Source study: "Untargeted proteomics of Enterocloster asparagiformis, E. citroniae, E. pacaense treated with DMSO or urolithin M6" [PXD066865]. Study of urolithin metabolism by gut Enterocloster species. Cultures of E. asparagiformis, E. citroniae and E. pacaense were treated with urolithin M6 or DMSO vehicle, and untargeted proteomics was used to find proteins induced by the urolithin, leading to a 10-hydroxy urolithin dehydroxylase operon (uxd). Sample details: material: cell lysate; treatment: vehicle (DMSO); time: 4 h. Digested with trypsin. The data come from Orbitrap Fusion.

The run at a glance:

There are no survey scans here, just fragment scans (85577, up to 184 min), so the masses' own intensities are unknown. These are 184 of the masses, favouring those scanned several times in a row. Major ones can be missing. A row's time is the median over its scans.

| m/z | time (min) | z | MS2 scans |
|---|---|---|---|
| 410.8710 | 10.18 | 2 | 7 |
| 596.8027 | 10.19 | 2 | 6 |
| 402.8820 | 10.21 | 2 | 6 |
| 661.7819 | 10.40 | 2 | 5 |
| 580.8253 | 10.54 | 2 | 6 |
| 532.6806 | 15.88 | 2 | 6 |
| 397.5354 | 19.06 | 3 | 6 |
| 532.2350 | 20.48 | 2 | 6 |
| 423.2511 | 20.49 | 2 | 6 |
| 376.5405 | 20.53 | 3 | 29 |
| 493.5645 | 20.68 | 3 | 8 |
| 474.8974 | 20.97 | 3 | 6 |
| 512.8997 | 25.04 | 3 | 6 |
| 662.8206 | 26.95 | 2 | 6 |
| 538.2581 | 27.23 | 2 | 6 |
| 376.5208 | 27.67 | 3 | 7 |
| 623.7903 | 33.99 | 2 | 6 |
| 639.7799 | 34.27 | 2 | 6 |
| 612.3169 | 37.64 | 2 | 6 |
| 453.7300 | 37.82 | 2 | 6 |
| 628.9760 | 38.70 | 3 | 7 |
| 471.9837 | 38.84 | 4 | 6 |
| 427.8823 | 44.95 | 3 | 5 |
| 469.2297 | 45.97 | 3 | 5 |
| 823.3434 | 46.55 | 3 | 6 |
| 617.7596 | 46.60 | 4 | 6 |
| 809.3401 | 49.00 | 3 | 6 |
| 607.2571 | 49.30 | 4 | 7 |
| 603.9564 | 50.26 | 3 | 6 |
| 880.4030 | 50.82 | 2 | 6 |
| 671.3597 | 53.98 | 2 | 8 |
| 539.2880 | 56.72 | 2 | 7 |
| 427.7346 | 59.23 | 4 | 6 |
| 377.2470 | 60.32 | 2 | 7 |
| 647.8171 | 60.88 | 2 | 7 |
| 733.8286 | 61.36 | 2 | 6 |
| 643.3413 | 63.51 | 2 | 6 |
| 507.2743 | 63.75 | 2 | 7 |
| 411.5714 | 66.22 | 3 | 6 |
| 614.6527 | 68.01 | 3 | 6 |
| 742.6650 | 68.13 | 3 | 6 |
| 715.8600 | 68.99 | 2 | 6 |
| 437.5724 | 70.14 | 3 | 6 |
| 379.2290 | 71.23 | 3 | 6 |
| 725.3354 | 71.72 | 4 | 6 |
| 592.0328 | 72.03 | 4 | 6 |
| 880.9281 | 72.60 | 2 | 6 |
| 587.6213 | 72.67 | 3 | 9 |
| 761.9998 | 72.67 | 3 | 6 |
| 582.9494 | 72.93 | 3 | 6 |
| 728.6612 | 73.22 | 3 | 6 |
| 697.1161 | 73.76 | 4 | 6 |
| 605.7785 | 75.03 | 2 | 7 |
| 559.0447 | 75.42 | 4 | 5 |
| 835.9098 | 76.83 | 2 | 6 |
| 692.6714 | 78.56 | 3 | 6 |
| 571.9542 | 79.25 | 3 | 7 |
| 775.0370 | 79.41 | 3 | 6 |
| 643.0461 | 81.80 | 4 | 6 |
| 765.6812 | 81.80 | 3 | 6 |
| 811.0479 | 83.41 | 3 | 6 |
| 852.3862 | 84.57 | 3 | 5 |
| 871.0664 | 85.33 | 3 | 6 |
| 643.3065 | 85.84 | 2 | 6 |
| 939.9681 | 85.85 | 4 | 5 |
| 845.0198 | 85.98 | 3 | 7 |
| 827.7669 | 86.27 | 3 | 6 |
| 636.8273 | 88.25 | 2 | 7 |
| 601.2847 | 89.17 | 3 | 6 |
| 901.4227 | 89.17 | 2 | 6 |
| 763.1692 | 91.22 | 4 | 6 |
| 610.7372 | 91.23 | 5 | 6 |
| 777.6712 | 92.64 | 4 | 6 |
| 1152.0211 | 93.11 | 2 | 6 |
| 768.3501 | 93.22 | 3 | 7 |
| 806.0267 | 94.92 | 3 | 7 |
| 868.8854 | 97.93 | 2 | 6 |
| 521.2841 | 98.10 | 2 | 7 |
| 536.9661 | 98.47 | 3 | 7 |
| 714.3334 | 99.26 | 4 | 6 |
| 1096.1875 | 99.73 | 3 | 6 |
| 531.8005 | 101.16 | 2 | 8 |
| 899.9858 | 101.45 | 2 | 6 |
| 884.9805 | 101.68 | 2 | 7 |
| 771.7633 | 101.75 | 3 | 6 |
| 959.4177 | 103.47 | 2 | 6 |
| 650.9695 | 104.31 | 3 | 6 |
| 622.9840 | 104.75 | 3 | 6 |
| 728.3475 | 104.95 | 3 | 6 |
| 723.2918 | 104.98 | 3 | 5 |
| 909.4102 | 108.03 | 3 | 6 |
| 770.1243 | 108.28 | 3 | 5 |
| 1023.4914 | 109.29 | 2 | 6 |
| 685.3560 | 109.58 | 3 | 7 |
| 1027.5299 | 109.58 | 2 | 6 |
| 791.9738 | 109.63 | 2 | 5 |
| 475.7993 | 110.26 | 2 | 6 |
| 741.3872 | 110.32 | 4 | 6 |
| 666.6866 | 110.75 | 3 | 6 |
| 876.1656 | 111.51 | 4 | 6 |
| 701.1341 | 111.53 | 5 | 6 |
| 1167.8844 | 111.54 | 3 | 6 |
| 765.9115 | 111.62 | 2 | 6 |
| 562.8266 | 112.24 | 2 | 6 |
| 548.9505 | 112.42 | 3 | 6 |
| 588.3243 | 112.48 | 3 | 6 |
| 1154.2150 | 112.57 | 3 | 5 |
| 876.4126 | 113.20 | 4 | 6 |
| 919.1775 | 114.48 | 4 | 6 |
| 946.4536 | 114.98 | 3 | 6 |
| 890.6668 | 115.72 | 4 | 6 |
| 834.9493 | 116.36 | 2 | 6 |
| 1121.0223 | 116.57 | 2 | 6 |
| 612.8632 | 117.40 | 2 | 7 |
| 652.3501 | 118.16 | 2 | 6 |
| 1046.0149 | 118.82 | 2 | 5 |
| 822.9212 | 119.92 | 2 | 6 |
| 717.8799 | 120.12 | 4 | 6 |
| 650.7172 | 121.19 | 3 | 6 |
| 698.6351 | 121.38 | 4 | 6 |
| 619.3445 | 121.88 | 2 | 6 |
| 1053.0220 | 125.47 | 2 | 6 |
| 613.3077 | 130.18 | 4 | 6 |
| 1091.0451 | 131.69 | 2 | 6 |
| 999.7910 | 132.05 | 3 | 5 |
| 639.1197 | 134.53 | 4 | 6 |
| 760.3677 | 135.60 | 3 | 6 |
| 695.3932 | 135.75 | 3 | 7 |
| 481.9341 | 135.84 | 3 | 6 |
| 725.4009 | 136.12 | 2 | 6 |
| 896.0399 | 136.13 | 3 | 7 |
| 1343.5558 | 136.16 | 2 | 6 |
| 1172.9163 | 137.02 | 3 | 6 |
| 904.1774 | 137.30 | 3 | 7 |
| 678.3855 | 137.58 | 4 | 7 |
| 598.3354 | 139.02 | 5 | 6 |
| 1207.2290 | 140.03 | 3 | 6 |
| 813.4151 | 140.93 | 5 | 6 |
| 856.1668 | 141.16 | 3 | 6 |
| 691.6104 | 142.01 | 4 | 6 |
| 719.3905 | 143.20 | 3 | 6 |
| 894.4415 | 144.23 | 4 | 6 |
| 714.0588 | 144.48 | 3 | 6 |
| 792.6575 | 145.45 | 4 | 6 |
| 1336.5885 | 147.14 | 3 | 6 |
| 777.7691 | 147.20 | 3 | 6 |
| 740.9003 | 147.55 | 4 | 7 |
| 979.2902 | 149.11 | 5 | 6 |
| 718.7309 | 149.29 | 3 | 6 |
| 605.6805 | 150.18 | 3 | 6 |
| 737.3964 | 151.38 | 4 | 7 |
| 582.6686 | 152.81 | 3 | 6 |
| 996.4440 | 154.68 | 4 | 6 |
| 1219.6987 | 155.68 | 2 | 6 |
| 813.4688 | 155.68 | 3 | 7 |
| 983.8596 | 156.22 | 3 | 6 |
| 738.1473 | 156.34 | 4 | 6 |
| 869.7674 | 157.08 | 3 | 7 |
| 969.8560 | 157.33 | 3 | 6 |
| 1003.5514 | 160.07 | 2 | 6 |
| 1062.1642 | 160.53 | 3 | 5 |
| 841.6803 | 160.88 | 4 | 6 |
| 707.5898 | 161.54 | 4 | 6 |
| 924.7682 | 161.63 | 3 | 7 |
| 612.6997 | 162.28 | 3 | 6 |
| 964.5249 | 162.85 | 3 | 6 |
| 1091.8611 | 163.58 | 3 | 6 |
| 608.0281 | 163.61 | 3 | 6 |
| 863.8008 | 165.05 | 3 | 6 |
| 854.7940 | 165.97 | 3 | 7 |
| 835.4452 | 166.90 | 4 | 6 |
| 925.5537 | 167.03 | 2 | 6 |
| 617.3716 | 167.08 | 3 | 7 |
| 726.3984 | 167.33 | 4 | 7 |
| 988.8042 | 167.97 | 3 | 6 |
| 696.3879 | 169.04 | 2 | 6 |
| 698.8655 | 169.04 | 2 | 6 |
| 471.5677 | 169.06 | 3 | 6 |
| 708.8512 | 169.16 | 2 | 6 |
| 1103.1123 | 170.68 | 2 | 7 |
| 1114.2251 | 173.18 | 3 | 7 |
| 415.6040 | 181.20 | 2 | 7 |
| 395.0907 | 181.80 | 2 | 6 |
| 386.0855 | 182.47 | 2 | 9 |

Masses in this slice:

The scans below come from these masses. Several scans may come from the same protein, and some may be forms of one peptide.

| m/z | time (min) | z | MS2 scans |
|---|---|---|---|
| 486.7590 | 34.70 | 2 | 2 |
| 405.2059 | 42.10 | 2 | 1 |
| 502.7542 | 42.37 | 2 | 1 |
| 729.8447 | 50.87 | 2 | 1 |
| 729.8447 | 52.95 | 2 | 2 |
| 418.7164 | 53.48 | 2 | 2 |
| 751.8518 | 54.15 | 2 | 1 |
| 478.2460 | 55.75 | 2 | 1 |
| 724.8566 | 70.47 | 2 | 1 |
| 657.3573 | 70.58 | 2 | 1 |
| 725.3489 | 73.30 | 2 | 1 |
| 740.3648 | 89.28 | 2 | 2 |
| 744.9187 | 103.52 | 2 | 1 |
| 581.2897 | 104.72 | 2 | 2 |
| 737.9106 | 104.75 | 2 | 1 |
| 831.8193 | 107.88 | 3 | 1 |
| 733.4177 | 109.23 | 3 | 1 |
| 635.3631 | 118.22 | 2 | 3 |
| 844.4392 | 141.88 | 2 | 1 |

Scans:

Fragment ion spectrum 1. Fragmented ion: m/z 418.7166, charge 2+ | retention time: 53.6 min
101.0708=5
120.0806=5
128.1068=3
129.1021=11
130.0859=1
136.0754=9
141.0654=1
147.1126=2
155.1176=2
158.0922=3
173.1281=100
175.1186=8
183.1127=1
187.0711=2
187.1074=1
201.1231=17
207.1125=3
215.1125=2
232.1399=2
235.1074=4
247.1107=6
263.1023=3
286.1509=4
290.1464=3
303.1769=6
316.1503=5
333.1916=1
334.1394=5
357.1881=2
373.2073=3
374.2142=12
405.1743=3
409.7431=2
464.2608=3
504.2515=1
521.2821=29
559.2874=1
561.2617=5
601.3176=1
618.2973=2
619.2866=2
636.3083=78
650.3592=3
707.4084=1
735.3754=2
What it could be:
- TVDFAAGR, 0.99
Protein: Phosphoglucosamine mutase (glmM, A0A3E2VRT0, Enterocloster citroniae)
Labelled peaks: 175.1186 is y1, 232.1399 is y2, 303.1769 is y3, 374.2142 is y4, 521.2821 is y5, 636.3083 is y6, 735.3754 is y7, 201.1231 is b2, 316.1503 is b3, 158.0922 is y1-NH3, 215.1125 is y2-NH3, 286.1509 is y3-NH3, 357.1881 is y4-NH3, 504.2515 is y5-NH3, 618.2973 is y6-H2O, 619.2866 is y6-NH3, 183.1127 is b2-H2O, 173.1281 is a2, 235.1074 is int DF-CO, 263.1023 is int DF, 334.1394 is int DFA, 405.1743 is int DFAA, 120.0806 is imm(F)

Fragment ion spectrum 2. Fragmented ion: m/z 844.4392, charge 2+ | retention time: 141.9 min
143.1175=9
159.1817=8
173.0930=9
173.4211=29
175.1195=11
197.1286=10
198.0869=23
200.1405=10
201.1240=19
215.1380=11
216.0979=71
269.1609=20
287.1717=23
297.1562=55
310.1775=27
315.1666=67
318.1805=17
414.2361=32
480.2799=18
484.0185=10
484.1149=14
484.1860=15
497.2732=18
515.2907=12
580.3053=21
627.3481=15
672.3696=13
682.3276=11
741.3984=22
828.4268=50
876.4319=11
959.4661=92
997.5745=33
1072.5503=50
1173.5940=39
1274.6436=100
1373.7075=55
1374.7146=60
What it could be:
- NTVVTTIMSNFGLYK, 0.99
Protein: Phosphoglucosamine mutase (glmM, A0A3E2VRT0, Enterocloster citroniae)
Labelled peaks: 310.1775 is y2, 480.2799 is y4, 627.3481 is y5, 741.3984 is y6, 828.4268 is y7, 959.4661 is y8, 1072.5503 is y9, 1173.5940 is y10, 1274.6436 is y11, 1373.7075 is y12, 216.0979 is b2, 315.1666 is b3, 414.2361 is b4, 515.2907 is b5, 198.0869 is b2-H2O, 297.1562 is b3-H2O, 497.2732 is b5-H2O, 287.1717 is a3, 197.1286 is int TI-H2O, 201.1240 is int TV, 215.1380 is int TI, 318.1805 is int FGL, 1374.7146 is y12 isotope

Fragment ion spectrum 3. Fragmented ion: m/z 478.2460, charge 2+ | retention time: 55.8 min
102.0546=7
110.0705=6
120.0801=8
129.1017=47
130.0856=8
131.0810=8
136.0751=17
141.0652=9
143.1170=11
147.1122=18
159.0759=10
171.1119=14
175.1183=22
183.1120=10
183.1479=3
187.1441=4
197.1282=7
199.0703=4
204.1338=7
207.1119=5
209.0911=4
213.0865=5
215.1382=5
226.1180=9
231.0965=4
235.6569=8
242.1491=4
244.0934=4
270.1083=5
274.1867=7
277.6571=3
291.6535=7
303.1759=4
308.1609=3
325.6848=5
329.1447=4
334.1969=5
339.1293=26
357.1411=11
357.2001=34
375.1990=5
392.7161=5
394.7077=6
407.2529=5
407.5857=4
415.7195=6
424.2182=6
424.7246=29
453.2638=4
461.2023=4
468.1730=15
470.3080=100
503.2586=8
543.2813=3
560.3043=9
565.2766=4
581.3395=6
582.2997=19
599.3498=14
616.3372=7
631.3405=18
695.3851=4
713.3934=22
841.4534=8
What it could be:
- (-17.03)-QSGTEPVVR, 0.98
Protein: Phosphoglucosamine mutase (glmM, A0A3E2VRT0, Enterocloster citroniae)
Labelled peaks: 175.1183 is y1, 274.1867 is y2, 470.3080 is y4, 235.6569 is y4(2+), 599.3498 is y5, 199.0703 is b2, 357.1411 is b4, 581.3395 is y5-H2O, 339.1293 is b4-H2O, 468.1730 is b5-H2O, 329.1447 is a4, 102.0546 is imm(E)

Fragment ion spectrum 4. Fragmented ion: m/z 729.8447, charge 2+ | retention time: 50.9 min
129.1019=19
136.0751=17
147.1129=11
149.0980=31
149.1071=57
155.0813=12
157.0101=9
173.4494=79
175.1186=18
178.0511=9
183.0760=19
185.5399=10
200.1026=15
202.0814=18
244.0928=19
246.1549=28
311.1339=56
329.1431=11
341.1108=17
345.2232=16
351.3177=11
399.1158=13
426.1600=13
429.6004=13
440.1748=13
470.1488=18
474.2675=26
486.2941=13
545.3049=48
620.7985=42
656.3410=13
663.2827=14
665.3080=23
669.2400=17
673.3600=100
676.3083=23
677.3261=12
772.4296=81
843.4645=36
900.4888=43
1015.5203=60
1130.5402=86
What it could be:
- EAQDDGAVQAEVAR, 0.99
Protein: Phosphoglucosamine mutase (glmM, A0A3E2VRT0, Enterocloster citroniae)
Labelled peaks: 175.1186 is y1, 246.1549 is y2, 345.2232 is y3, 474.2675 is y4, 545.3049 is y5, 673.3600 is y6, 772.4296 is y7, 843.4645 is y8, 900.4888 is y9, 1015.5203 is y10, 1130.5402 is y11, 329.1431 is b3, 656.3410 is y6-NH3, 620.7985 is y12-H2O(2+), 183.0760 is b2-H2O, 311.1339 is b3-H2O, 426.1600 is b4-H2O, 669.2400 is b7-H2O, 200.1026 is int AQ, 244.0928 is int QD

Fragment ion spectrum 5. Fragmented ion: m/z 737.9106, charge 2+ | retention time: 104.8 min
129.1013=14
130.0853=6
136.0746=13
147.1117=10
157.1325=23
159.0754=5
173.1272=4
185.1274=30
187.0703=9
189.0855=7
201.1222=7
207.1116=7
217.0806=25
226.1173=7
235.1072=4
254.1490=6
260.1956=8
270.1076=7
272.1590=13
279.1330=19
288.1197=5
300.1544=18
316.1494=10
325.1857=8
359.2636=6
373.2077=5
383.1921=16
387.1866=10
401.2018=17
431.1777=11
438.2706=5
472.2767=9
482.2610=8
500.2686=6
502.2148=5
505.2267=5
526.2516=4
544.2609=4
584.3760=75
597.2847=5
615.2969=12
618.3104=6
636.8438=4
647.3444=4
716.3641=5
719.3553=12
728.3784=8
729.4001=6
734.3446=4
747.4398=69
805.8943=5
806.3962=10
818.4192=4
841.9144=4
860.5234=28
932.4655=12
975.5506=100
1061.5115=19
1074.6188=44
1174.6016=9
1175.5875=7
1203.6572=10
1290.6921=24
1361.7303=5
What it could be:
- LASEVDIYPQVLK, 0.99
Protein: a variant or close relative of Phosphoglucosamine mutase (glmM, A0A3E2VRT0, Enterocloster citroniae)
Labelled peaks: 147.1117 is y1, 260.1956 is y2, 359.2636 is y3, 584.3760 is y5, 747.4398 is y6, 860.5234 is y7, 975.5506 is y8, 1074.6188 is y9, 1203.6572 is y10, 1290.6921 is y11, 1361.7303 is y12, 185.1274 is b2, 272.1590 is b3, 401.2018 is b4, 500.2686 is b5, 615.2969 is b6, 728.3784 is b7, 129.1013 is y1-H2O, 130.0853 is y1-NH3, 636.8438 is y11-H2O(2+), 254.1490 is b3-H2O, 383.1921 is b4-H2O, 482.2610 is b5-H2O, 597.2847 is b6-H2O, 157.1325 is a2, 373.2077 is a4, 472.2767 is a5, 729.4001 is precursor-NH3(2+), 159.0754 is int AS, 189.0855 is int SE-CO, 217.0806 is int SE, 226.1173 is int PQ, 270.1076 is int ASE-H2O, 288.1197 is int ASE, 316.1494 is int SEV, 325.1857 is int PQV, 387.1866 is int ASEV, 431.1777 is int SEVD, 438.2706 is int PQVL, 136.0746 is imm(Y)
Likely interfering peptide: DALLENVTLDADGK, charge 2, m/z 737.38; its peaks: 187.0703 is b2, 300.1544 is b3, 505.2267 is y5, 618.3104 is y6, 719.3553 is y7, 818.4192 is y8, 932.4655 is y9, 1061.5115 is y10

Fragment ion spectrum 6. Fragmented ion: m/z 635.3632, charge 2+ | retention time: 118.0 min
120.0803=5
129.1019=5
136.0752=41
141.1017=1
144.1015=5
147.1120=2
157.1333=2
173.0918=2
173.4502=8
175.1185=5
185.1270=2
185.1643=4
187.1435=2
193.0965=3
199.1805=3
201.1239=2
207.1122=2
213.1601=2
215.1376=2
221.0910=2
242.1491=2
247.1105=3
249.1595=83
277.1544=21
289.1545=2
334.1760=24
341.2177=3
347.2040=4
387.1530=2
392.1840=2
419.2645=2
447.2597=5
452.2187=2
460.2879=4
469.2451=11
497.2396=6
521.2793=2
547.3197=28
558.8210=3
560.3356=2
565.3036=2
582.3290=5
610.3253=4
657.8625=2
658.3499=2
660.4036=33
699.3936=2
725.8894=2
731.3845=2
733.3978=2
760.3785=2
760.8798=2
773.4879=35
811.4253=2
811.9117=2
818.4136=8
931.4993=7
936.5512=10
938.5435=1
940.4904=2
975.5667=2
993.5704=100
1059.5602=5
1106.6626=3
What it could be:
- YIGYLISIATR, 0.99
Protein: Phosphoglucosamine mutase (glmM, A0A3E2VRT0, Enterocloster citroniae)
Labelled peaks: 175.1185 is y1, 347.2040 is y3, 460.2879 is y4, 547.3197 is y5, 660.4036 is y6, 773.4879 is y7, 936.5512 is y8, 993.5704 is y9, 1106.6626 is y10, 277.1544 is b2, 334.1760 is b3, 497.2396 is b4, 610.3253 is b5, 975.5667 is y9-H2O, 249.1595 is a2, 469.2451 is a4, 582.3290 is a5, 157.1333 is int IA-CO, 173.0918 is int AT, 185.1270 is int IA, 193.0965 is int GY-CO, 201.1239 is int IS, 221.0910 is int GY, 447.2597 is int IGYL, 136.0752 is imm(Y)
Likely interfering peptide: VLQLSQWLER, charge 2, m/z 636.36; its peaks: 213.1601 is b2, 341.2177 is b3, 731.3845 is y5, 818.4136 is y6, 931.4993 is y7, 1059.5602 is y8

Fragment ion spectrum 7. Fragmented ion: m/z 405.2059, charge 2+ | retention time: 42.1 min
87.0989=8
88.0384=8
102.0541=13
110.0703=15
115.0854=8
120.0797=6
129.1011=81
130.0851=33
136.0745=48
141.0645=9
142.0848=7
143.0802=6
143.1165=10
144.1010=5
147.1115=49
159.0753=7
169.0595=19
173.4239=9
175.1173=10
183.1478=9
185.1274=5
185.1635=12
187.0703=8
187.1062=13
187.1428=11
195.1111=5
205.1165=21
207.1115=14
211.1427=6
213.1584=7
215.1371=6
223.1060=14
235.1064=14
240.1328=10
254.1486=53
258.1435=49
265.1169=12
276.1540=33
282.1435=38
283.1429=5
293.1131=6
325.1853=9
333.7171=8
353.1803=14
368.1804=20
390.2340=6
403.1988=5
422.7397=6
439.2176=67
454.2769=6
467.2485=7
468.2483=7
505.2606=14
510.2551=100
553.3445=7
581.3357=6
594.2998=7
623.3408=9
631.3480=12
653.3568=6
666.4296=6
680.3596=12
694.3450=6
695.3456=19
What it could be:
- EGIAYEK, 0.98
Protein: a variant or close relative of Phosphoglucosamine mutase (glmM, A0A3E2VRT0, Enterocloster citroniae)
Labelled peaks: 147.1115 is y1, 276.1540 is y2, 439.2176 is y3, 510.2551 is y4, 623.3408 is y5, 680.3596 is y6, 187.0703 is b2, 129.1011 is y1-H2O, 130.0851 is y1-NH3, 258.1435 is y2-H2O, 169.0595 is b2-H2O, 282.1435 is b3-H2O, 353.1803 is b4-H2O, 102.0541 is a1, 159.0753 is a2, 185.1274 is int IA, 207.1115 is int AY-CO, 235.1064 is int AY, 265.1169 is int YE-CO, 293.1131 is int YE, 136.0745 is imm(Y)

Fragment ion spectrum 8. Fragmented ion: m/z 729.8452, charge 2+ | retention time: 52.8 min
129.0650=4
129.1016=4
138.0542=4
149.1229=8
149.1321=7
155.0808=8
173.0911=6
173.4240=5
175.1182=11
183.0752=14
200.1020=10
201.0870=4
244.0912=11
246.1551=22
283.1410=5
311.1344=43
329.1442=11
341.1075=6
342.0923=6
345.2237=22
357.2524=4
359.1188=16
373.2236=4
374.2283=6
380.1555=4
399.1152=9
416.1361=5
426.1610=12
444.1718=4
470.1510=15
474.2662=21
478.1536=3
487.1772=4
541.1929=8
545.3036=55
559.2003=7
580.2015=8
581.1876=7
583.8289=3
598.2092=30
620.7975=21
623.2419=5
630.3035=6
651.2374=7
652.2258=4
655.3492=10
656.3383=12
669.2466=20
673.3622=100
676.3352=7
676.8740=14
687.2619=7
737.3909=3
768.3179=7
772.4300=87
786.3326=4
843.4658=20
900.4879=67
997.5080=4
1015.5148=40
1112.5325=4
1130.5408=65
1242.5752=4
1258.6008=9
Same precursor as scan 4, but 2 min later. Shared peaks include that scan's y4, y5, y6, y7, y8, y9, y10 and y11.
What it could be:
- EAQDDGAVQAEVAR, 0.99
Protein: Phosphoglucosamine mutase (glmM, A0A3E2VRT0, Enterocloster citroniae)
Labelled peaks: 175.1182 is y1, 246.1551 is y2, 345.2237 is y3, 474.2662 is y4, 545.3036 is y5, 673.3622 is y6, 772.4300 is y7, 843.4658 is y8, 900.4879 is y9, 1015.5148 is y10, 1130.5408 is y11, 1258.6008 is y12, 201.0870 is b2, 329.1442 is b3, 444.1718 is b4, 559.2003 is b5, 687.2619 is b7, 786.3326 is b8, 655.3492 is y6-H2O, 656.3383 is y6-NH3, 997.5080 is y10-H2O, 1112.5325 is y11-H2O, 620.7975 is y12-H2O(2+), 183.0752 is b2-H2O, 311.1344 is b3-H2O, 426.1610 is b4-H2O, 541.1929 is b5-H2O, 598.2092 is b6-H2O, 669.2466 is b7-H2O, 768.3179 is b8-H2O, 173.0911 is a2, 129.0650 is int GA, 200.1020 is int AQ, 244.0912 is int QD, 359.1188 is int QDD

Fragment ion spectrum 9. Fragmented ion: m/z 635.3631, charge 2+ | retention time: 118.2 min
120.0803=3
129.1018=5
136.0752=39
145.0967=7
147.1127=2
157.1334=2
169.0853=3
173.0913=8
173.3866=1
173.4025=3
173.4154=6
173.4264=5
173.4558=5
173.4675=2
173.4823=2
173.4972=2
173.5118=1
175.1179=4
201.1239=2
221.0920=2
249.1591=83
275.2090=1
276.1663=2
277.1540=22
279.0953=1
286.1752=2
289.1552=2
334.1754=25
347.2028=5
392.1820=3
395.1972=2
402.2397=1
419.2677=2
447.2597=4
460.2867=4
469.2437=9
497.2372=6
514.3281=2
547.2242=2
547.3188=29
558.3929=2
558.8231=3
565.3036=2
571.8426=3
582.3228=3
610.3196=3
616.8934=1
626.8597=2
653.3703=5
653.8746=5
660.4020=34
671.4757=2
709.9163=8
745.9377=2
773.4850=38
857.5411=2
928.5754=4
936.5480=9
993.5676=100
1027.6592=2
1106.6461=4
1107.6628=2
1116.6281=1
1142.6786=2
The same precursor as scan 6 and at about the same time. Recurring here: scan 6's y3, y4, y5, y6, y7, y8, y9 and y10.
What it could be:
- YIGYLISIATR, 0.99
Protein: Phosphoglucosamine mutase (glmM, A0A3E2VRT0, Enterocloster citroniae)
Labelled peaks: 175.1179 is y1, 276.1663 is y2, 347.2028 is y3, 460.2867 is y4, 547.3188 is y5, 660.4020 is y6, 773.4850 is y7, 936.5480 is y8, 993.5676 is y9, 1106.6461 is y10, 277.1540 is b2, 334.1754 is b3, 497.2372 is b4, 610.3196 is b5, 249.1591 is a2, 469.2437 is a4, 582.3228 is a5, 145.0967 is int AT-CO, 173.0913 is int AT, 201.1239 is int IS, 221.0920 is int GY, 286.1752 is int IAT, 447.2597 is int IGYL, 136.0752 is imm(Y)

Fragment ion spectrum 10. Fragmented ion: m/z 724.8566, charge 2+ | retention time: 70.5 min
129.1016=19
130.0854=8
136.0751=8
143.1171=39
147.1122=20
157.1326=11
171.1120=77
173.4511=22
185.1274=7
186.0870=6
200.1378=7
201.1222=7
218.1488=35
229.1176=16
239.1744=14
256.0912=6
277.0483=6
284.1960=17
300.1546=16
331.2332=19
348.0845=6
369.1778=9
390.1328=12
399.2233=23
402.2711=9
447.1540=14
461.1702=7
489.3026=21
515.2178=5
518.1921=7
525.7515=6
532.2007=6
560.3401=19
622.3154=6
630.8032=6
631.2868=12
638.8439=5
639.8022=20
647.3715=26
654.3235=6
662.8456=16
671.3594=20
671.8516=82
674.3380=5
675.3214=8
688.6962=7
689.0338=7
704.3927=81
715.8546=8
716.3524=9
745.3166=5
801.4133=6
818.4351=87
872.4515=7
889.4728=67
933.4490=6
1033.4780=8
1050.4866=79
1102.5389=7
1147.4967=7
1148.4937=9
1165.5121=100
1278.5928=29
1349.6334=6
What it could be:
- VALDC[+58.0055]ANGSASAIAK, 0.90
Protein: Phosphoglucosamine mutase (glmM, A0A3E2VRT0, Enterocloster citroniae)
Labelled peaks: 147.1122 is y1, 218.1488 is y2, 331.2332 is y3, 402.2711 is y4, 489.3026 is y5, 560.3401 is y6, 647.3715 is y7, 704.3927 is y8, 818.4351 is y9, 889.4728 is y10, 1050.4866 is y11, 525.7515 is y11(2+), 1165.5121 is y12, 1278.5928 is y13, 639.8022 is y13(2+), 1349.6334 is y14, 675.3214 is y14(2+), 171.1120 is b2, 284.1960 is b3, 399.2233 is b4, 745.3166 is b7, 129.1016 is y1-H2O, 130.0854 is y1-NH3, 200.1378 is y2-H2O, 201.1222 is y2-NH3, 801.4133 is y9-NH3, 872.4515 is y10-NH3, 1147.4967 is y12-H2O, 1148.4937 is y12-NH3, 630.8032 is y13-H2O(2+), 143.1171 is a2, 715.8546 is precursor-H2O(2+), 157.1326 is int AL-CO, 185.1274 is int AL, 186.0870 is int AN, 229.1176 is int LD, 277.0483 is int DC[+58.0055], 300.1546 is int ALD, 348.0845 is int DC[+58.0055]A, 390.1328 is int LDC[+58.0055], 461.1702 is int ALDC[+58.0055], 716.3524 is precursor-H2O(2+) isotope

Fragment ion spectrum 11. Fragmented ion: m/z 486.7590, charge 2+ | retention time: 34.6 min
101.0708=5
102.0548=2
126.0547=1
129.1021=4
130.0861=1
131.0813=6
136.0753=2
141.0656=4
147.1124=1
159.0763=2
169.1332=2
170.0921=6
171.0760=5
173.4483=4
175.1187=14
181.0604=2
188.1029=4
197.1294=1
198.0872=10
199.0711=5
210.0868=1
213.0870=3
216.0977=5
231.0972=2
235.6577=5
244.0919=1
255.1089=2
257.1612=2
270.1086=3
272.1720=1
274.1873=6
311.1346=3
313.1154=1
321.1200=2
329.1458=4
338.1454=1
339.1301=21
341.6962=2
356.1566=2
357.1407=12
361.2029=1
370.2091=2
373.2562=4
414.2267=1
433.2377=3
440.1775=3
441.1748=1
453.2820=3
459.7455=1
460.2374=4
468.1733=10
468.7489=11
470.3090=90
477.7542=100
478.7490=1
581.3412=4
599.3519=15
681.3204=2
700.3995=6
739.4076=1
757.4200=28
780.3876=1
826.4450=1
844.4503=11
Against scan 3, the neutral mass is about 17.03 Da heavier. Shared peaks include scan 3's y1, y2, y4, y4(2+) and y5. Shifted by that mass: that scan's b2 to 216.0977.
What it could be:
- QSGTEPVVR, 0.99
Protein: Phosphoglucosamine mutase (glmM, A0A3E2VRT0, Enterocloster citroniae)
Labelled peaks: 175.1187 is y1, 274.1873 is y2, 373.2562 is y3, 470.3090 is y4, 235.6577 is y4(2+), 599.3519 is y5, 700.3995 is y6, 757.4200 is y7, 844.4503 is y8, 216.0977 is b2, 257.1612 is y2-NH3, 453.2820 is y4-NH3, 581.3412 is y5-H2O, 341.6962 is y6-H2O(2+), 739.4076 is y7-H2O, 370.2091 is y7-H2O(2+), 826.4450 is y8-H2O, 198.0872 is b2-H2O, 199.0711 is b2-NH3, 255.1089 is b3-H2O, 356.1566 is b4-H2O, 357.1407 is b4-NH3, 681.3204 is b7-H2O, 780.3876 is b8-H2O, 101.0708 is a1, 188.1029 is a2, 477.7542 is precursor-H2O(2+), 131.0813 is int GT-CO, 141.0656 is int GT-H2O, 159.0763 is int GT, 169.1332 is int PV-CO, 197.1294 is int PV, 213.0870 is int TE-H2O, 231.0972 is int TE, 102.0548 is imm(E)

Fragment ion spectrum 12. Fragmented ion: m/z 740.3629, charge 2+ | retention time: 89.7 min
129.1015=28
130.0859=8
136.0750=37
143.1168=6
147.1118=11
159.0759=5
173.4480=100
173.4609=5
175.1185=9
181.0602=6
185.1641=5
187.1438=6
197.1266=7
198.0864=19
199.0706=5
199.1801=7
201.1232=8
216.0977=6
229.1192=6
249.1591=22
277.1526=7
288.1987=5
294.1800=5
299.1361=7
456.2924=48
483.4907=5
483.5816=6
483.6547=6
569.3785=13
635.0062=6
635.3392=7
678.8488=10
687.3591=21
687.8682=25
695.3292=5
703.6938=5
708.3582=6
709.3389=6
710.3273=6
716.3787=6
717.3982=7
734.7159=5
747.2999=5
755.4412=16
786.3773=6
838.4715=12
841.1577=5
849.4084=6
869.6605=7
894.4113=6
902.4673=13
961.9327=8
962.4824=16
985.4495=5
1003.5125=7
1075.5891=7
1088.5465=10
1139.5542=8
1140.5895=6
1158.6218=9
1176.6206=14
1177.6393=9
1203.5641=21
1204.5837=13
What it could be:
- YLDGEM(+15.99)GEIPLAR, 0.85
- anything else, 0.15
Protein: Phosphoglucosamine mutase (glmM, A0A3E2VRT0, Enterocloster citroniae)
Labelled peaks: 175.1185 is y1, 456.2924 is y4, 569.3785 is y5, 755.4412 is y7, 902.4673 is y8, 1088.5465 is y10, 1203.5641 is y11, 277.1526 is b2, 838.4715 is y8-CH4SO, 249.1591 is a2, 708.3582 is precursor-CH4SO(2+), 136.0750 is imm(Y)

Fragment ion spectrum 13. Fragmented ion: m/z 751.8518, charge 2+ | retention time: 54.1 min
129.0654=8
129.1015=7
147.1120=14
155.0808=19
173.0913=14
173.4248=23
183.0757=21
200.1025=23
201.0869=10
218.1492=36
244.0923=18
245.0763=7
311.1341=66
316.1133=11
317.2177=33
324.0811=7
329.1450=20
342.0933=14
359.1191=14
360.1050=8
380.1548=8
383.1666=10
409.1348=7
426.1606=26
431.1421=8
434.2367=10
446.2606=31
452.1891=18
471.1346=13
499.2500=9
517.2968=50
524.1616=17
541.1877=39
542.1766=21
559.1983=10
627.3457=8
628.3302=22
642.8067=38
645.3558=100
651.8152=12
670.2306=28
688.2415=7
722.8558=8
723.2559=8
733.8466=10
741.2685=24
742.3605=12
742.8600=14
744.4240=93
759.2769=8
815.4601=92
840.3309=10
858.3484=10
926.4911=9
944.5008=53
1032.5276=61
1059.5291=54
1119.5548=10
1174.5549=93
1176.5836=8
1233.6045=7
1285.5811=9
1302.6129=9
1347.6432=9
What it could be:
- EAQDDEAVQAEVAK, 0.99
Protein: a variant or close relative of Phosphoglucosamine mutase (glmM, A0A3E2VRT0, Enterocloster citroniae)
Labelled peaks: 147.1120 is y1, 218.1492 is y2, 317.2177 is y3, 446.2606 is y4, 517.2968 is y5, 645.3558 is y6, 744.4240 is y7, 815.4601 is y8, 944.5008 is y9, 1059.5291 is y10, 1174.5549 is y11, 1302.6129 is y12, 651.8152 is y12(2+), 201.0869 is b2, 329.1450 is b3, 559.1983 is b5, 688.2415 is b6, 759.2769 is b7, 858.3484 is b8, 129.1015 is y1-H2O, 627.3457 is y6-H2O, 628.3302 is y6-NH3, 926.4911 is y9-H2O, 1285.5811 is y12-NH3, 642.8067 is y12-H2O(2+), 183.0757 is b2-H2O, 311.1341 is b3-H2O, 426.1606 is b4-H2O, 541.1877 is b5-H2O, 542.1766 is b5-NH3, 670.2306 is b6-H2O, 741.2685 is b7-H2O, 840.3309 is b8-H2O, 173.0913 is a2, 200.1025 is int AQ, 244.0923 is int QD, 245.0763 is int DE, 316.1133 is int DEA, 342.0933 is int DDE-H2O, 359.1191 is int QDD, 360.1050 is int DDE, 431.1421 is int DDEA
Likely interfering peptide: GPGGGGSPSSEVVSATR, charge 2, m/z 751.36; its peaks: 155.0808 is b2, 383.1666 is b6, 434.2367 is y4, 1032.5276 is y10, 1119.5548 is y11, 1176.5836 is y12, 1233.6045 is y13, 1347.6432 is y15

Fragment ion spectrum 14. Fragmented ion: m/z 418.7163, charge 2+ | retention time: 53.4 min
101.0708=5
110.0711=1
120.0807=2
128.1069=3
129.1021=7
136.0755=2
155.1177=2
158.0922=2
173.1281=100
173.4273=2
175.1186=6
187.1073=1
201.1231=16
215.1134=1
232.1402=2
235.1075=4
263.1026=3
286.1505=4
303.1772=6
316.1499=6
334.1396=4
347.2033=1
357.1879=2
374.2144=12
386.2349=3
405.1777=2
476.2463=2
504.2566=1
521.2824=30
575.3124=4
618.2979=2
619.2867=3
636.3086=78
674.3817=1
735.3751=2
The same precursor as scan 1 and at about the same time. Recurring here: scan 1's b3, y1, y2, y3, y4, y5, y6 and y7.
What it could be:
- TVDFAAGR, 0.99
Protein: Phosphoglucosamine mutase (glmM, A0A3E2VRT0, Enterocloster citroniae)
Labelled peaks: 175.1186 is y1, 232.1402 is y2, 303.1772 is y3, 374.2144 is y4, 521.2824 is y5, 636.3086 is y6, 735.3751 is y7, 201.1231 is b2, 316.1499 is b3, 158.0922 is y1-NH3, 215.1134 is y2-NH3, 286.1505 is y3-NH3, 357.1879 is y4-NH3, 504.2566 is y5-NH3, 618.2979 is y6-H2O, 619.2867 is y6-NH3, 173.1281 is a2, 235.1075 is int DF-CO, 263.1026 is int DF, 334.1396 is int DFA, 405.1777 is int DFAA, 120.0807 is imm(F)

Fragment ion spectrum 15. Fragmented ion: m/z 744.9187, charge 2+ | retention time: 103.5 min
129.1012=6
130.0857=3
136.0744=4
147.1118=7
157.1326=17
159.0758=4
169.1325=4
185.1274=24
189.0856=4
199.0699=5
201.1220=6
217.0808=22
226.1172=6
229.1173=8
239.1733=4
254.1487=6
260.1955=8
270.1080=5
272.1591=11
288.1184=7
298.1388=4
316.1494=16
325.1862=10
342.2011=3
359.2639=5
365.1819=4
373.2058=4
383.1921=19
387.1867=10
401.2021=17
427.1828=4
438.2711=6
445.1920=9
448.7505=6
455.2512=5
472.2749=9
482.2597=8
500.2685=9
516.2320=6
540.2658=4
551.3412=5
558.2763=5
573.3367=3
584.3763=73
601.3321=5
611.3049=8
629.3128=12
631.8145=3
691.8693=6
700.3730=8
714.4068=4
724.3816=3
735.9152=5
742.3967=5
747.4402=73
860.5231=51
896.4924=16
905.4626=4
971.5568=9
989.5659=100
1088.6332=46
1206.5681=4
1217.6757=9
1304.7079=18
What it could be:
- LASEVEIYPQVLK, 0.99
Protein: Phosphoglucosamine mutase (glmM, A0A3E2VRT0, Enterocloster citroniae)
Labelled peaks: 147.1118 is y1, 260.1955 is y2, 359.2639 is y3, 584.3763 is y5, 747.4402 is y6, 860.5231 is y7, 989.5659 is y8, 1088.6332 is y9, 1217.6757 is y10, 1304.7079 is y11, 185.1274 is b2, 272.1591 is b3, 401.2021 is b4, 500.2685 is b5, 629.3128 is b6, 742.3967 is b7, 905.4626 is b8, 129.1012 is y1-H2O, 130.0857 is y1-NH3, 971.5568 is y8-H2O, 254.1487 is b3-H2O, 383.1921 is b4-H2O, 482.2597 is b5-H2O, 611.3049 is b6-H2O, 724.3816 is b7-H2O, 157.1326 is a2, 373.2058 is a4, 472.2749 is a5, 714.4068 is a7, 735.9152 is precursor-H2O(2+), 159.0758 is int AS, 189.0856 is int SE-CO, 199.0699 is int SE-H2O, 201.1220 is int EV-CO, 217.0808 is int SE, 226.1172 is int PQ, 229.1173 is int EV, 270.1080 is int ASE-H2O, 288.1184 is int ASE, 298.1388 is int SEV-H2O, 316.1494 is int SEV, 325.1862 is int PQV, 342.2011 is int VEI, 387.1867 is int ASEV, 438.2711 is int PQVL, 445.1920 is int SEVE, 136.0744 is imm(Y)

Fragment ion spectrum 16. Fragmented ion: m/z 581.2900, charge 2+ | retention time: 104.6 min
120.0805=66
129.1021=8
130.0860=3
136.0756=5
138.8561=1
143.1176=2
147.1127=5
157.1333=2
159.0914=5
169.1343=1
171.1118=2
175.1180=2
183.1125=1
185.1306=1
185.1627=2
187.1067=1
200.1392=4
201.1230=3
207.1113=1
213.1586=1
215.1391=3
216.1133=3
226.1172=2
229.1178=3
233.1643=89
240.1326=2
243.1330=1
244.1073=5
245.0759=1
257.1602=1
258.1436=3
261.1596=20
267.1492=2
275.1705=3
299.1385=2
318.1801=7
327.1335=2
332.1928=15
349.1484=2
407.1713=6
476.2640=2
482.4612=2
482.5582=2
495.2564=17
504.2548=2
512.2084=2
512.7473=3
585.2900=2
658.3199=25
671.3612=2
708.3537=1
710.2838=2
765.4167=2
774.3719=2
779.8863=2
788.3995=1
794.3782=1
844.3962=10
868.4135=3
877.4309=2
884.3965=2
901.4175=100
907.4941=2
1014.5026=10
What it could be:
- FLGWYYGQK, 0.99
Protein: Phosphoglucosamine mutase (glmM, A0A3E2VRT0, Enterocloster citroniae)
Labelled peaks: 147.1127 is y1, 275.1705 is y2, 332.1928 is y3, 495.2564 is y4, 658.3199 is y5, 844.3962 is y6, 901.4175 is y7, 1014.5026 is y8, 261.1596 is b2, 318.1801 is b3, 504.2548 is b4, 129.1021 is y1-H2O, 130.0860 is y1-NH3, 257.1602 is y2-H2O, 258.1436 is y2-NH3, 884.3965 is y7-NH3, 233.1643 is a2, 476.2640 is a4, 143.1176 is int LG-CO, 171.1118 is int LG, 216.1133 is int GW-CO, 244.1073 is int GW, 299.1385 is int YY-CO, 327.1335 is int YY, 349.1484 is int YGQ, 407.1713 is int GWY, 120.0805 is imm(F), 136.0756 is imm(Y), 159.0914 is imm(W)

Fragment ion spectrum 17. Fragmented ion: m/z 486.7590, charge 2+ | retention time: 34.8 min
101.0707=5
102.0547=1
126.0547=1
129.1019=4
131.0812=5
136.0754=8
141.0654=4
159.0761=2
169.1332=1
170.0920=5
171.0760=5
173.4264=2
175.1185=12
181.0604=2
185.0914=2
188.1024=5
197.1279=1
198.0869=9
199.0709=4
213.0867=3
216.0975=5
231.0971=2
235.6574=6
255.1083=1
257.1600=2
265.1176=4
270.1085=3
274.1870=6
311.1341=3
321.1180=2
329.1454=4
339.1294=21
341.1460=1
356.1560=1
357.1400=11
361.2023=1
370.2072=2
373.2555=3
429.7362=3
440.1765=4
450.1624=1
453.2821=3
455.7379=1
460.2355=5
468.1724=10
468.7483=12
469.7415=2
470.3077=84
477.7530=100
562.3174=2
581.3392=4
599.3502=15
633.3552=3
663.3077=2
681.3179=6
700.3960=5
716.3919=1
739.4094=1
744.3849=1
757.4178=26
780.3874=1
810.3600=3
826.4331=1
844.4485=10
The same precursor as scan 11 and at about the same time. Shared peaks include that scan's y2, y3, y4, y4(2+), y5, y6, y7 and y8.
What it could be:
- QSGTEPVVR, 0.99
Protein: Phosphoglucosamine mutase (glmM, A0A3E2VRT0, Enterocloster citroniae)
Labelled peaks: 175.1185 is y1, 274.1870 is y2, 373.2555 is y3, 470.3077 is y4, 235.6574 is y4(2+), 599.3502 is y5, 700.3960 is y6, 757.4178 is y7, 844.4485 is y8, 216.0975 is b2, 257.1600 is y2-NH3, 453.2821 is y4-NH3, 581.3392 is y5-H2O, 739.4094 is y7-H2O, 370.2072 is y7-H2O(2+), 826.4331 is y8-H2O, 198.0869 is b2-H2O, 199.0709 is b2-NH3, 255.1083 is b3-H2O, 356.1560 is b4-H2O, 357.1400 is b4-NH3, 681.3179 is b7-H2O, 780.3874 is b8-H2O, 101.0707 is a1, 188.1024 is a2, 477.7530 is precursor-H2O(2+), 131.0812 is int GT-CO, 141.0654 is int GT-H2O, 159.0761 is int GT, 169.1332 is int PV-CO, 197.1279 is int PV, 213.0867 is int TE-H2O, 231.0971 is int TE, 102.0547 is imm(E)

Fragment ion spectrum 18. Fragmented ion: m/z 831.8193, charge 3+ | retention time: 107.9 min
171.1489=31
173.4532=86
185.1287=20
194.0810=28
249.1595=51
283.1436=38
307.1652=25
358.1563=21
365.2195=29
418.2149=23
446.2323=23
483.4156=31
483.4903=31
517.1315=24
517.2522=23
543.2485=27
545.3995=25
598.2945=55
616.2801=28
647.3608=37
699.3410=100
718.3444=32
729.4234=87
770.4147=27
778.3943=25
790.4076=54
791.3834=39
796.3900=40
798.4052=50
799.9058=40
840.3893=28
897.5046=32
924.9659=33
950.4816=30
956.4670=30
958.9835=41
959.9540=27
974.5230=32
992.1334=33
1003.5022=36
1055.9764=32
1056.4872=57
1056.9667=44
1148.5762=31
What it could be: no reliable match

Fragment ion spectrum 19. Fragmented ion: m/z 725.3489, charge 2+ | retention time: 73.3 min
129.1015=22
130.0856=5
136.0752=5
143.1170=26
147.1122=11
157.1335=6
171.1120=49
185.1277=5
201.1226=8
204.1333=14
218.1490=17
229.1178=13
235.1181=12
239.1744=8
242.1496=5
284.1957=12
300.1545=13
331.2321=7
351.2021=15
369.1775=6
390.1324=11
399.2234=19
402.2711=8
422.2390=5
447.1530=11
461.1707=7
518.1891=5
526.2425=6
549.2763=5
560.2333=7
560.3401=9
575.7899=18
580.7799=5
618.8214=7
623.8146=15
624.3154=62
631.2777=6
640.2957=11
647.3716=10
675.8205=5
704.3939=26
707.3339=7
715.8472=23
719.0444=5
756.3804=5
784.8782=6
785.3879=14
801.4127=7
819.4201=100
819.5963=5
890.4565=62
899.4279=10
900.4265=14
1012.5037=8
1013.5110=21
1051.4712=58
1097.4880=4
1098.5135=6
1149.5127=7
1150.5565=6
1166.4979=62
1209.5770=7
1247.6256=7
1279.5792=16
Relative to scan 10, this peptide measures about 0.98 Da heavier. Shared peaks include scan 10's b4, y1, y2, y3, y4, y6, y7 and y8. Shifted by that mass, divided by the ion's charge: scan 10's y9 to 819.4201, y10 to 890.4565, y11 to 1051.4712, y11(2+) to 526.2425, y12 to 1166.4979.
What it could be:
- VALDC[+58.0055]AN[+0.9840]GSASAIAK, 0.90
Protein: Phosphoglucosamine mutase (glmM, A0A3E2VRT0, Enterocloster citroniae)
Labelled peaks: 147.1122 is y1, 218.1490 is y2, 331.2321 is y3, 402.2711 is y4, 560.3401 is y6, 647.3716 is y7, 704.3939 is y8, 819.4201 is y9, 890.4565 is y10, 1051.4712 is y11, 526.2425 is y11(2+), 1166.4979 is y12, 1279.5792 is y13, 640.2957 is y13(2+), 675.8205 is y14(2+), 171.1120 is b2, 284.1957 is b3, 399.2234 is b4, 560.2333 is b5, 631.2777 is b6, 129.1015 is y1-H2O, 130.0856 is y1-NH3, 201.1226 is y2-NH3, 801.4127 is y9-H2O, 143.1170 is a2, 157.1335 is int AL-CO, 185.1277 is int AL, 229.1178 is int LD, 300.1545 is int ALD, 390.1324 is int LDC[+58.0055], 461.1707 is int ALDC[+58.0055]

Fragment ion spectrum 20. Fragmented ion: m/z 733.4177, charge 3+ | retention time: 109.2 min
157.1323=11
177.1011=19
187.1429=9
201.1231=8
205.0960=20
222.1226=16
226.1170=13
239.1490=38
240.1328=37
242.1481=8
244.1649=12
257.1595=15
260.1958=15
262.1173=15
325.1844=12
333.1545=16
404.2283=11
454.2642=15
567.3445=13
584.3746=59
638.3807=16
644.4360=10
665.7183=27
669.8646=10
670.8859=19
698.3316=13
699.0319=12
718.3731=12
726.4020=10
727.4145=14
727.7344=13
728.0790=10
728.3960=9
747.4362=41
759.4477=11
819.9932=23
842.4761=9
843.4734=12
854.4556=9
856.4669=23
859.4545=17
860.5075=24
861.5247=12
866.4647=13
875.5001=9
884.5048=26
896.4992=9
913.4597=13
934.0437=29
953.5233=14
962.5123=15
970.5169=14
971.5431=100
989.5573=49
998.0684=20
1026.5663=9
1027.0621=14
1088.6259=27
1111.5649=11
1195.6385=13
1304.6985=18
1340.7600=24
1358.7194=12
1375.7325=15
Compared with scan 15, the neutral mass is about 709.41 Da heavier. Recurring here: that scan's y2, y5, y6, y7, y8, y9 and y11.
What it could be:
- KQPLDKLASEVEIYPQVLK, 0.99
Protein: Phosphoglucosamine mutase (glmM, A0A3E2VRT0, Enterocloster citroniae)
Labelled peaks: 260.1958 is y2, 244.1649 is y4(2+), 584.3746 is y5, 747.4362 is y6, 860.5075 is y7, 989.5573 is y8, 1088.6259 is y9, 1304.6985 is y11, 1375.7325 is y12, 866.4647 is y15(2+), 971.5431 is y17(2+), 257.1595 is b2, 669.8646 is b12(2+), 726.4020 is b13(2+), 856.4669 is b15(2+), 1026.5663 is b18(2+), 567.3445 is y5-NH3, 1358.7194 is y12-NH3, 1027.0621 is y18-NH3(2+), 239.1490 is b2-H2O, 240.1328 is b2-NH3, 727.4145 is precursor-H2O(3+), 727.7344 is precursor-NH3(3+), 226.1170 is int QP, 325.1844 is int PQV, 454.2642 is int PLDK, 638.3807 is int PLDKLA

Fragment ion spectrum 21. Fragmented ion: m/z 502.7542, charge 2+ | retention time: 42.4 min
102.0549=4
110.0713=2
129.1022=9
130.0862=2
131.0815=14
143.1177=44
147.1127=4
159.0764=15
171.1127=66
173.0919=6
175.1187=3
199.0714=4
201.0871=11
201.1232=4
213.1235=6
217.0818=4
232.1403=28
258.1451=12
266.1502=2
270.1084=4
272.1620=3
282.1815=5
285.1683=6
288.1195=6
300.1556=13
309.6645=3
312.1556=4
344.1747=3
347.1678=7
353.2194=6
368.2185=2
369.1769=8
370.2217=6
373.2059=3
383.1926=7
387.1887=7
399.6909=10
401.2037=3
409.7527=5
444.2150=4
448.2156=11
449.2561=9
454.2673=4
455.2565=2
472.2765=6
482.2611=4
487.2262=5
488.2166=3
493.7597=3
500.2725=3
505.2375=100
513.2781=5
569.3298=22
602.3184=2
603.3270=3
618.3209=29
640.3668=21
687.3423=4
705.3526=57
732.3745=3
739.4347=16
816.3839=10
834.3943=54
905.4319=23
What it could be:
- VAESLGTDGR, 0.99
Protein: Phosphoglucosamine mutase (glmM, A0A3E2VRT0, Enterocloster citroniae)
Labelled peaks: 175.1187 is y1, 232.1403 is y2, 347.1678 is y3, 448.2156 is y4, 505.2375 is y5, 618.3209 is y6, 309.6645 is y6(2+), 705.3526 is y7, 834.3943 is y8, 905.4319 is y9, 171.1127 is b2, 300.1556 is b3, 387.1887 is b4, 500.2725 is b5, 487.2262 is y5-H2O, 687.3423 is y7-H2O, 344.1747 is y7-H2O(2+), 816.3839 is y8-H2O, 444.2150 is y9-H2O(2+), 369.1769 is b4-H2O, 482.2611 is b5-H2O, 143.1177 is a2, 272.1620 is a3, 472.2765 is a5, 131.0815 is int GT-CO, 159.0764 is int GT, 173.0919 is int AE-CO, 199.0714 is int ES-H2O, 201.0871 is int AE, 201.1232 is int SL, 217.0818 is int ES, 258.1451 is int SLG, 270.1084 is int AES-H2O, 288.1195 is int AES, 401.2037 is int AESL, 102.0549 is imm(E)

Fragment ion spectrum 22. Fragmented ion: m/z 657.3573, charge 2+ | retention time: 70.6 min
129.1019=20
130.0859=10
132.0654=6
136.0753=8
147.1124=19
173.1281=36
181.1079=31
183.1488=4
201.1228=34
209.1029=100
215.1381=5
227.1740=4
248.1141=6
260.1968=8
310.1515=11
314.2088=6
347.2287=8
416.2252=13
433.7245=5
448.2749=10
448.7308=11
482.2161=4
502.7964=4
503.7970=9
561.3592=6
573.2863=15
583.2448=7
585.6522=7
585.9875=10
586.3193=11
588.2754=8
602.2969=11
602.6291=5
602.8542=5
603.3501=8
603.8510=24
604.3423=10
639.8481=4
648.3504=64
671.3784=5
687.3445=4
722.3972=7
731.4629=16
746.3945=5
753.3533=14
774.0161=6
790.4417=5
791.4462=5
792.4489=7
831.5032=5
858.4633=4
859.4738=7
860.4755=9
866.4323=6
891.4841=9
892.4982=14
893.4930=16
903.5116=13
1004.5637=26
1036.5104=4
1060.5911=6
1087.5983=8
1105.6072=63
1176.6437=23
What it could be:
- HATTGDGILTSLK, 0.99
Protein: Phosphoglucosamine mutase (glmM, A0A3E2VRT0, Enterocloster citroniae)
Labelled peaks: 147.1124 is y1, 260.1968 is y2, 347.2287 is y3, 448.2749 is y4, 561.3592 is y5, 731.4629 is y7, 903.5116 is y9, 1004.5637 is y10, 1105.6072 is y11, 1176.6437 is y12, 209.1029 is b2, 310.1515 is b3, 583.2448 is b6, 753.3533 is b8, 866.4323 is b9, 433.7245 is b9(2+), 129.1019 is y1-H2O, 130.0859 is y1-NH3, 1087.5983 is y11-H2O, 1036.5104 is b11-H2O, 181.1079 is a2, 648.3504 is precursor-H2O(2+), 173.1281 is int SL-CO, 201.1228 is int SL, 215.1381 is int LT, 227.1740 is int IL

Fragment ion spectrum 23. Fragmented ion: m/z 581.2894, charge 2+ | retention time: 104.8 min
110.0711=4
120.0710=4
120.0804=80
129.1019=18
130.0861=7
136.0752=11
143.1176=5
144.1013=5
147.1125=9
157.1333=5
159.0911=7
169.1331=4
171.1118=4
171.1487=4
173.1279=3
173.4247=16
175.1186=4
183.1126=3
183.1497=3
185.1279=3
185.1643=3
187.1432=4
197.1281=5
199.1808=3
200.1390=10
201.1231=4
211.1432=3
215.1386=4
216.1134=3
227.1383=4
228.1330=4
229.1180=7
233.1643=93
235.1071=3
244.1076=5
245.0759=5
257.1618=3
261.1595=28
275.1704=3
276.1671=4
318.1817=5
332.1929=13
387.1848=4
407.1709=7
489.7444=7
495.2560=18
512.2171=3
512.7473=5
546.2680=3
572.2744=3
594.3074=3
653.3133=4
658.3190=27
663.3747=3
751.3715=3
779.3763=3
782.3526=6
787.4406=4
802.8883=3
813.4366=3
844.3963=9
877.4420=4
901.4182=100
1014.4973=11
The same precursor as scan 16 and at about the same time. The peaks in common include that scan's y1, y2, y3, y4, y5, y6, y7 and y8.
What it could be:
- FLGWYYGQK, 0.99
Protein: Phosphoglucosamine mutase (glmM, A0A3E2VRT0, Enterocloster citroniae)
Labelled peaks: 147.1125 is y1, 275.1704 is y2, 332.1929 is y3, 495.2560 is y4, 658.3190 is y5, 844.3963 is y6, 901.4182 is y7, 1014.4973 is y8, 261.1595 is b2, 318.1817 is b3, 129.1019 is y1-H2O, 130.0861 is y1-NH3, 257.1618 is y2-H2O, 233.1643 is a2, 143.1176 is int LG-CO, 171.1118 is int LG, 216.1134 is int GW-CO, 244.1076 is int GW, 407.1709 is int GWY, 512.2171 is int YYGQ, 120.0804 is imm(F), 136.0752 is imm(Y), 159.0911 is imm(W)

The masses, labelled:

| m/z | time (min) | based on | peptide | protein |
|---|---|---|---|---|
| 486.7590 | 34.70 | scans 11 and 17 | QSGTEPVVR | glmM |
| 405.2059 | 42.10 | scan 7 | EGIAYEK | a variant or close relative of glmM |
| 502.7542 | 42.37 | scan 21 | VAESLGTDGR | glmM |
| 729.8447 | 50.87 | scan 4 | EAQDDGAVQAEVAR | glmM |
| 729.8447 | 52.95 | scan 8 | EAQDDGAVQAEVAR | glmM |
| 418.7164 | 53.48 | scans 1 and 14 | TVDFAAGR | glmM |
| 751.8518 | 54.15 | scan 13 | EAQDDEAVQAEVAK | a variant or close relative of glmM |
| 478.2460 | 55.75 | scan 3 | (-17.03)-QSGTEPVVR | glmM |
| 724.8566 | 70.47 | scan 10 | VALDC[+58.0055]ANGSASAIAK | glmM |
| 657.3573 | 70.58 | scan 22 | HATTGDGILTSLK | glmM |
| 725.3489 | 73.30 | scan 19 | VALDC[+58.0055]AN[+0.9840]GSASAIAK | glmM |
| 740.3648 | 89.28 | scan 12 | YLDGEM(+15.99)GEIPLAR | glmM |
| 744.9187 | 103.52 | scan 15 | LASEVEIYPQVLK | glmM |
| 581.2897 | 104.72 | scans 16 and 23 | FLGWYYGQK | glmM |
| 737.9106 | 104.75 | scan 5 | LASEVDIYPQVLK | a variant or close relative of glmM |
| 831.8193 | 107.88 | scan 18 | unlabelled | - |
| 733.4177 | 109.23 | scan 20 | KQPLDKLASEVEIYPQVLK | glmM |
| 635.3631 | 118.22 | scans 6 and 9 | YIGYLISIATR | glmM |
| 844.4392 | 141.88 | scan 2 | NTVVTTIMSNFGLYK | glmM |

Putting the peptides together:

- Scans 1, 2, 3, 4, 5, 6, 7, 8, 9, 10, 11, 12, 13, 14, 15, 16, 17, 19, 20, 21, 22 and 23: 15 peptides of Phosphoglucosamine mutase (glmM, A0A3E2VRT0, Enterocloster citroniae) or of its close relatives.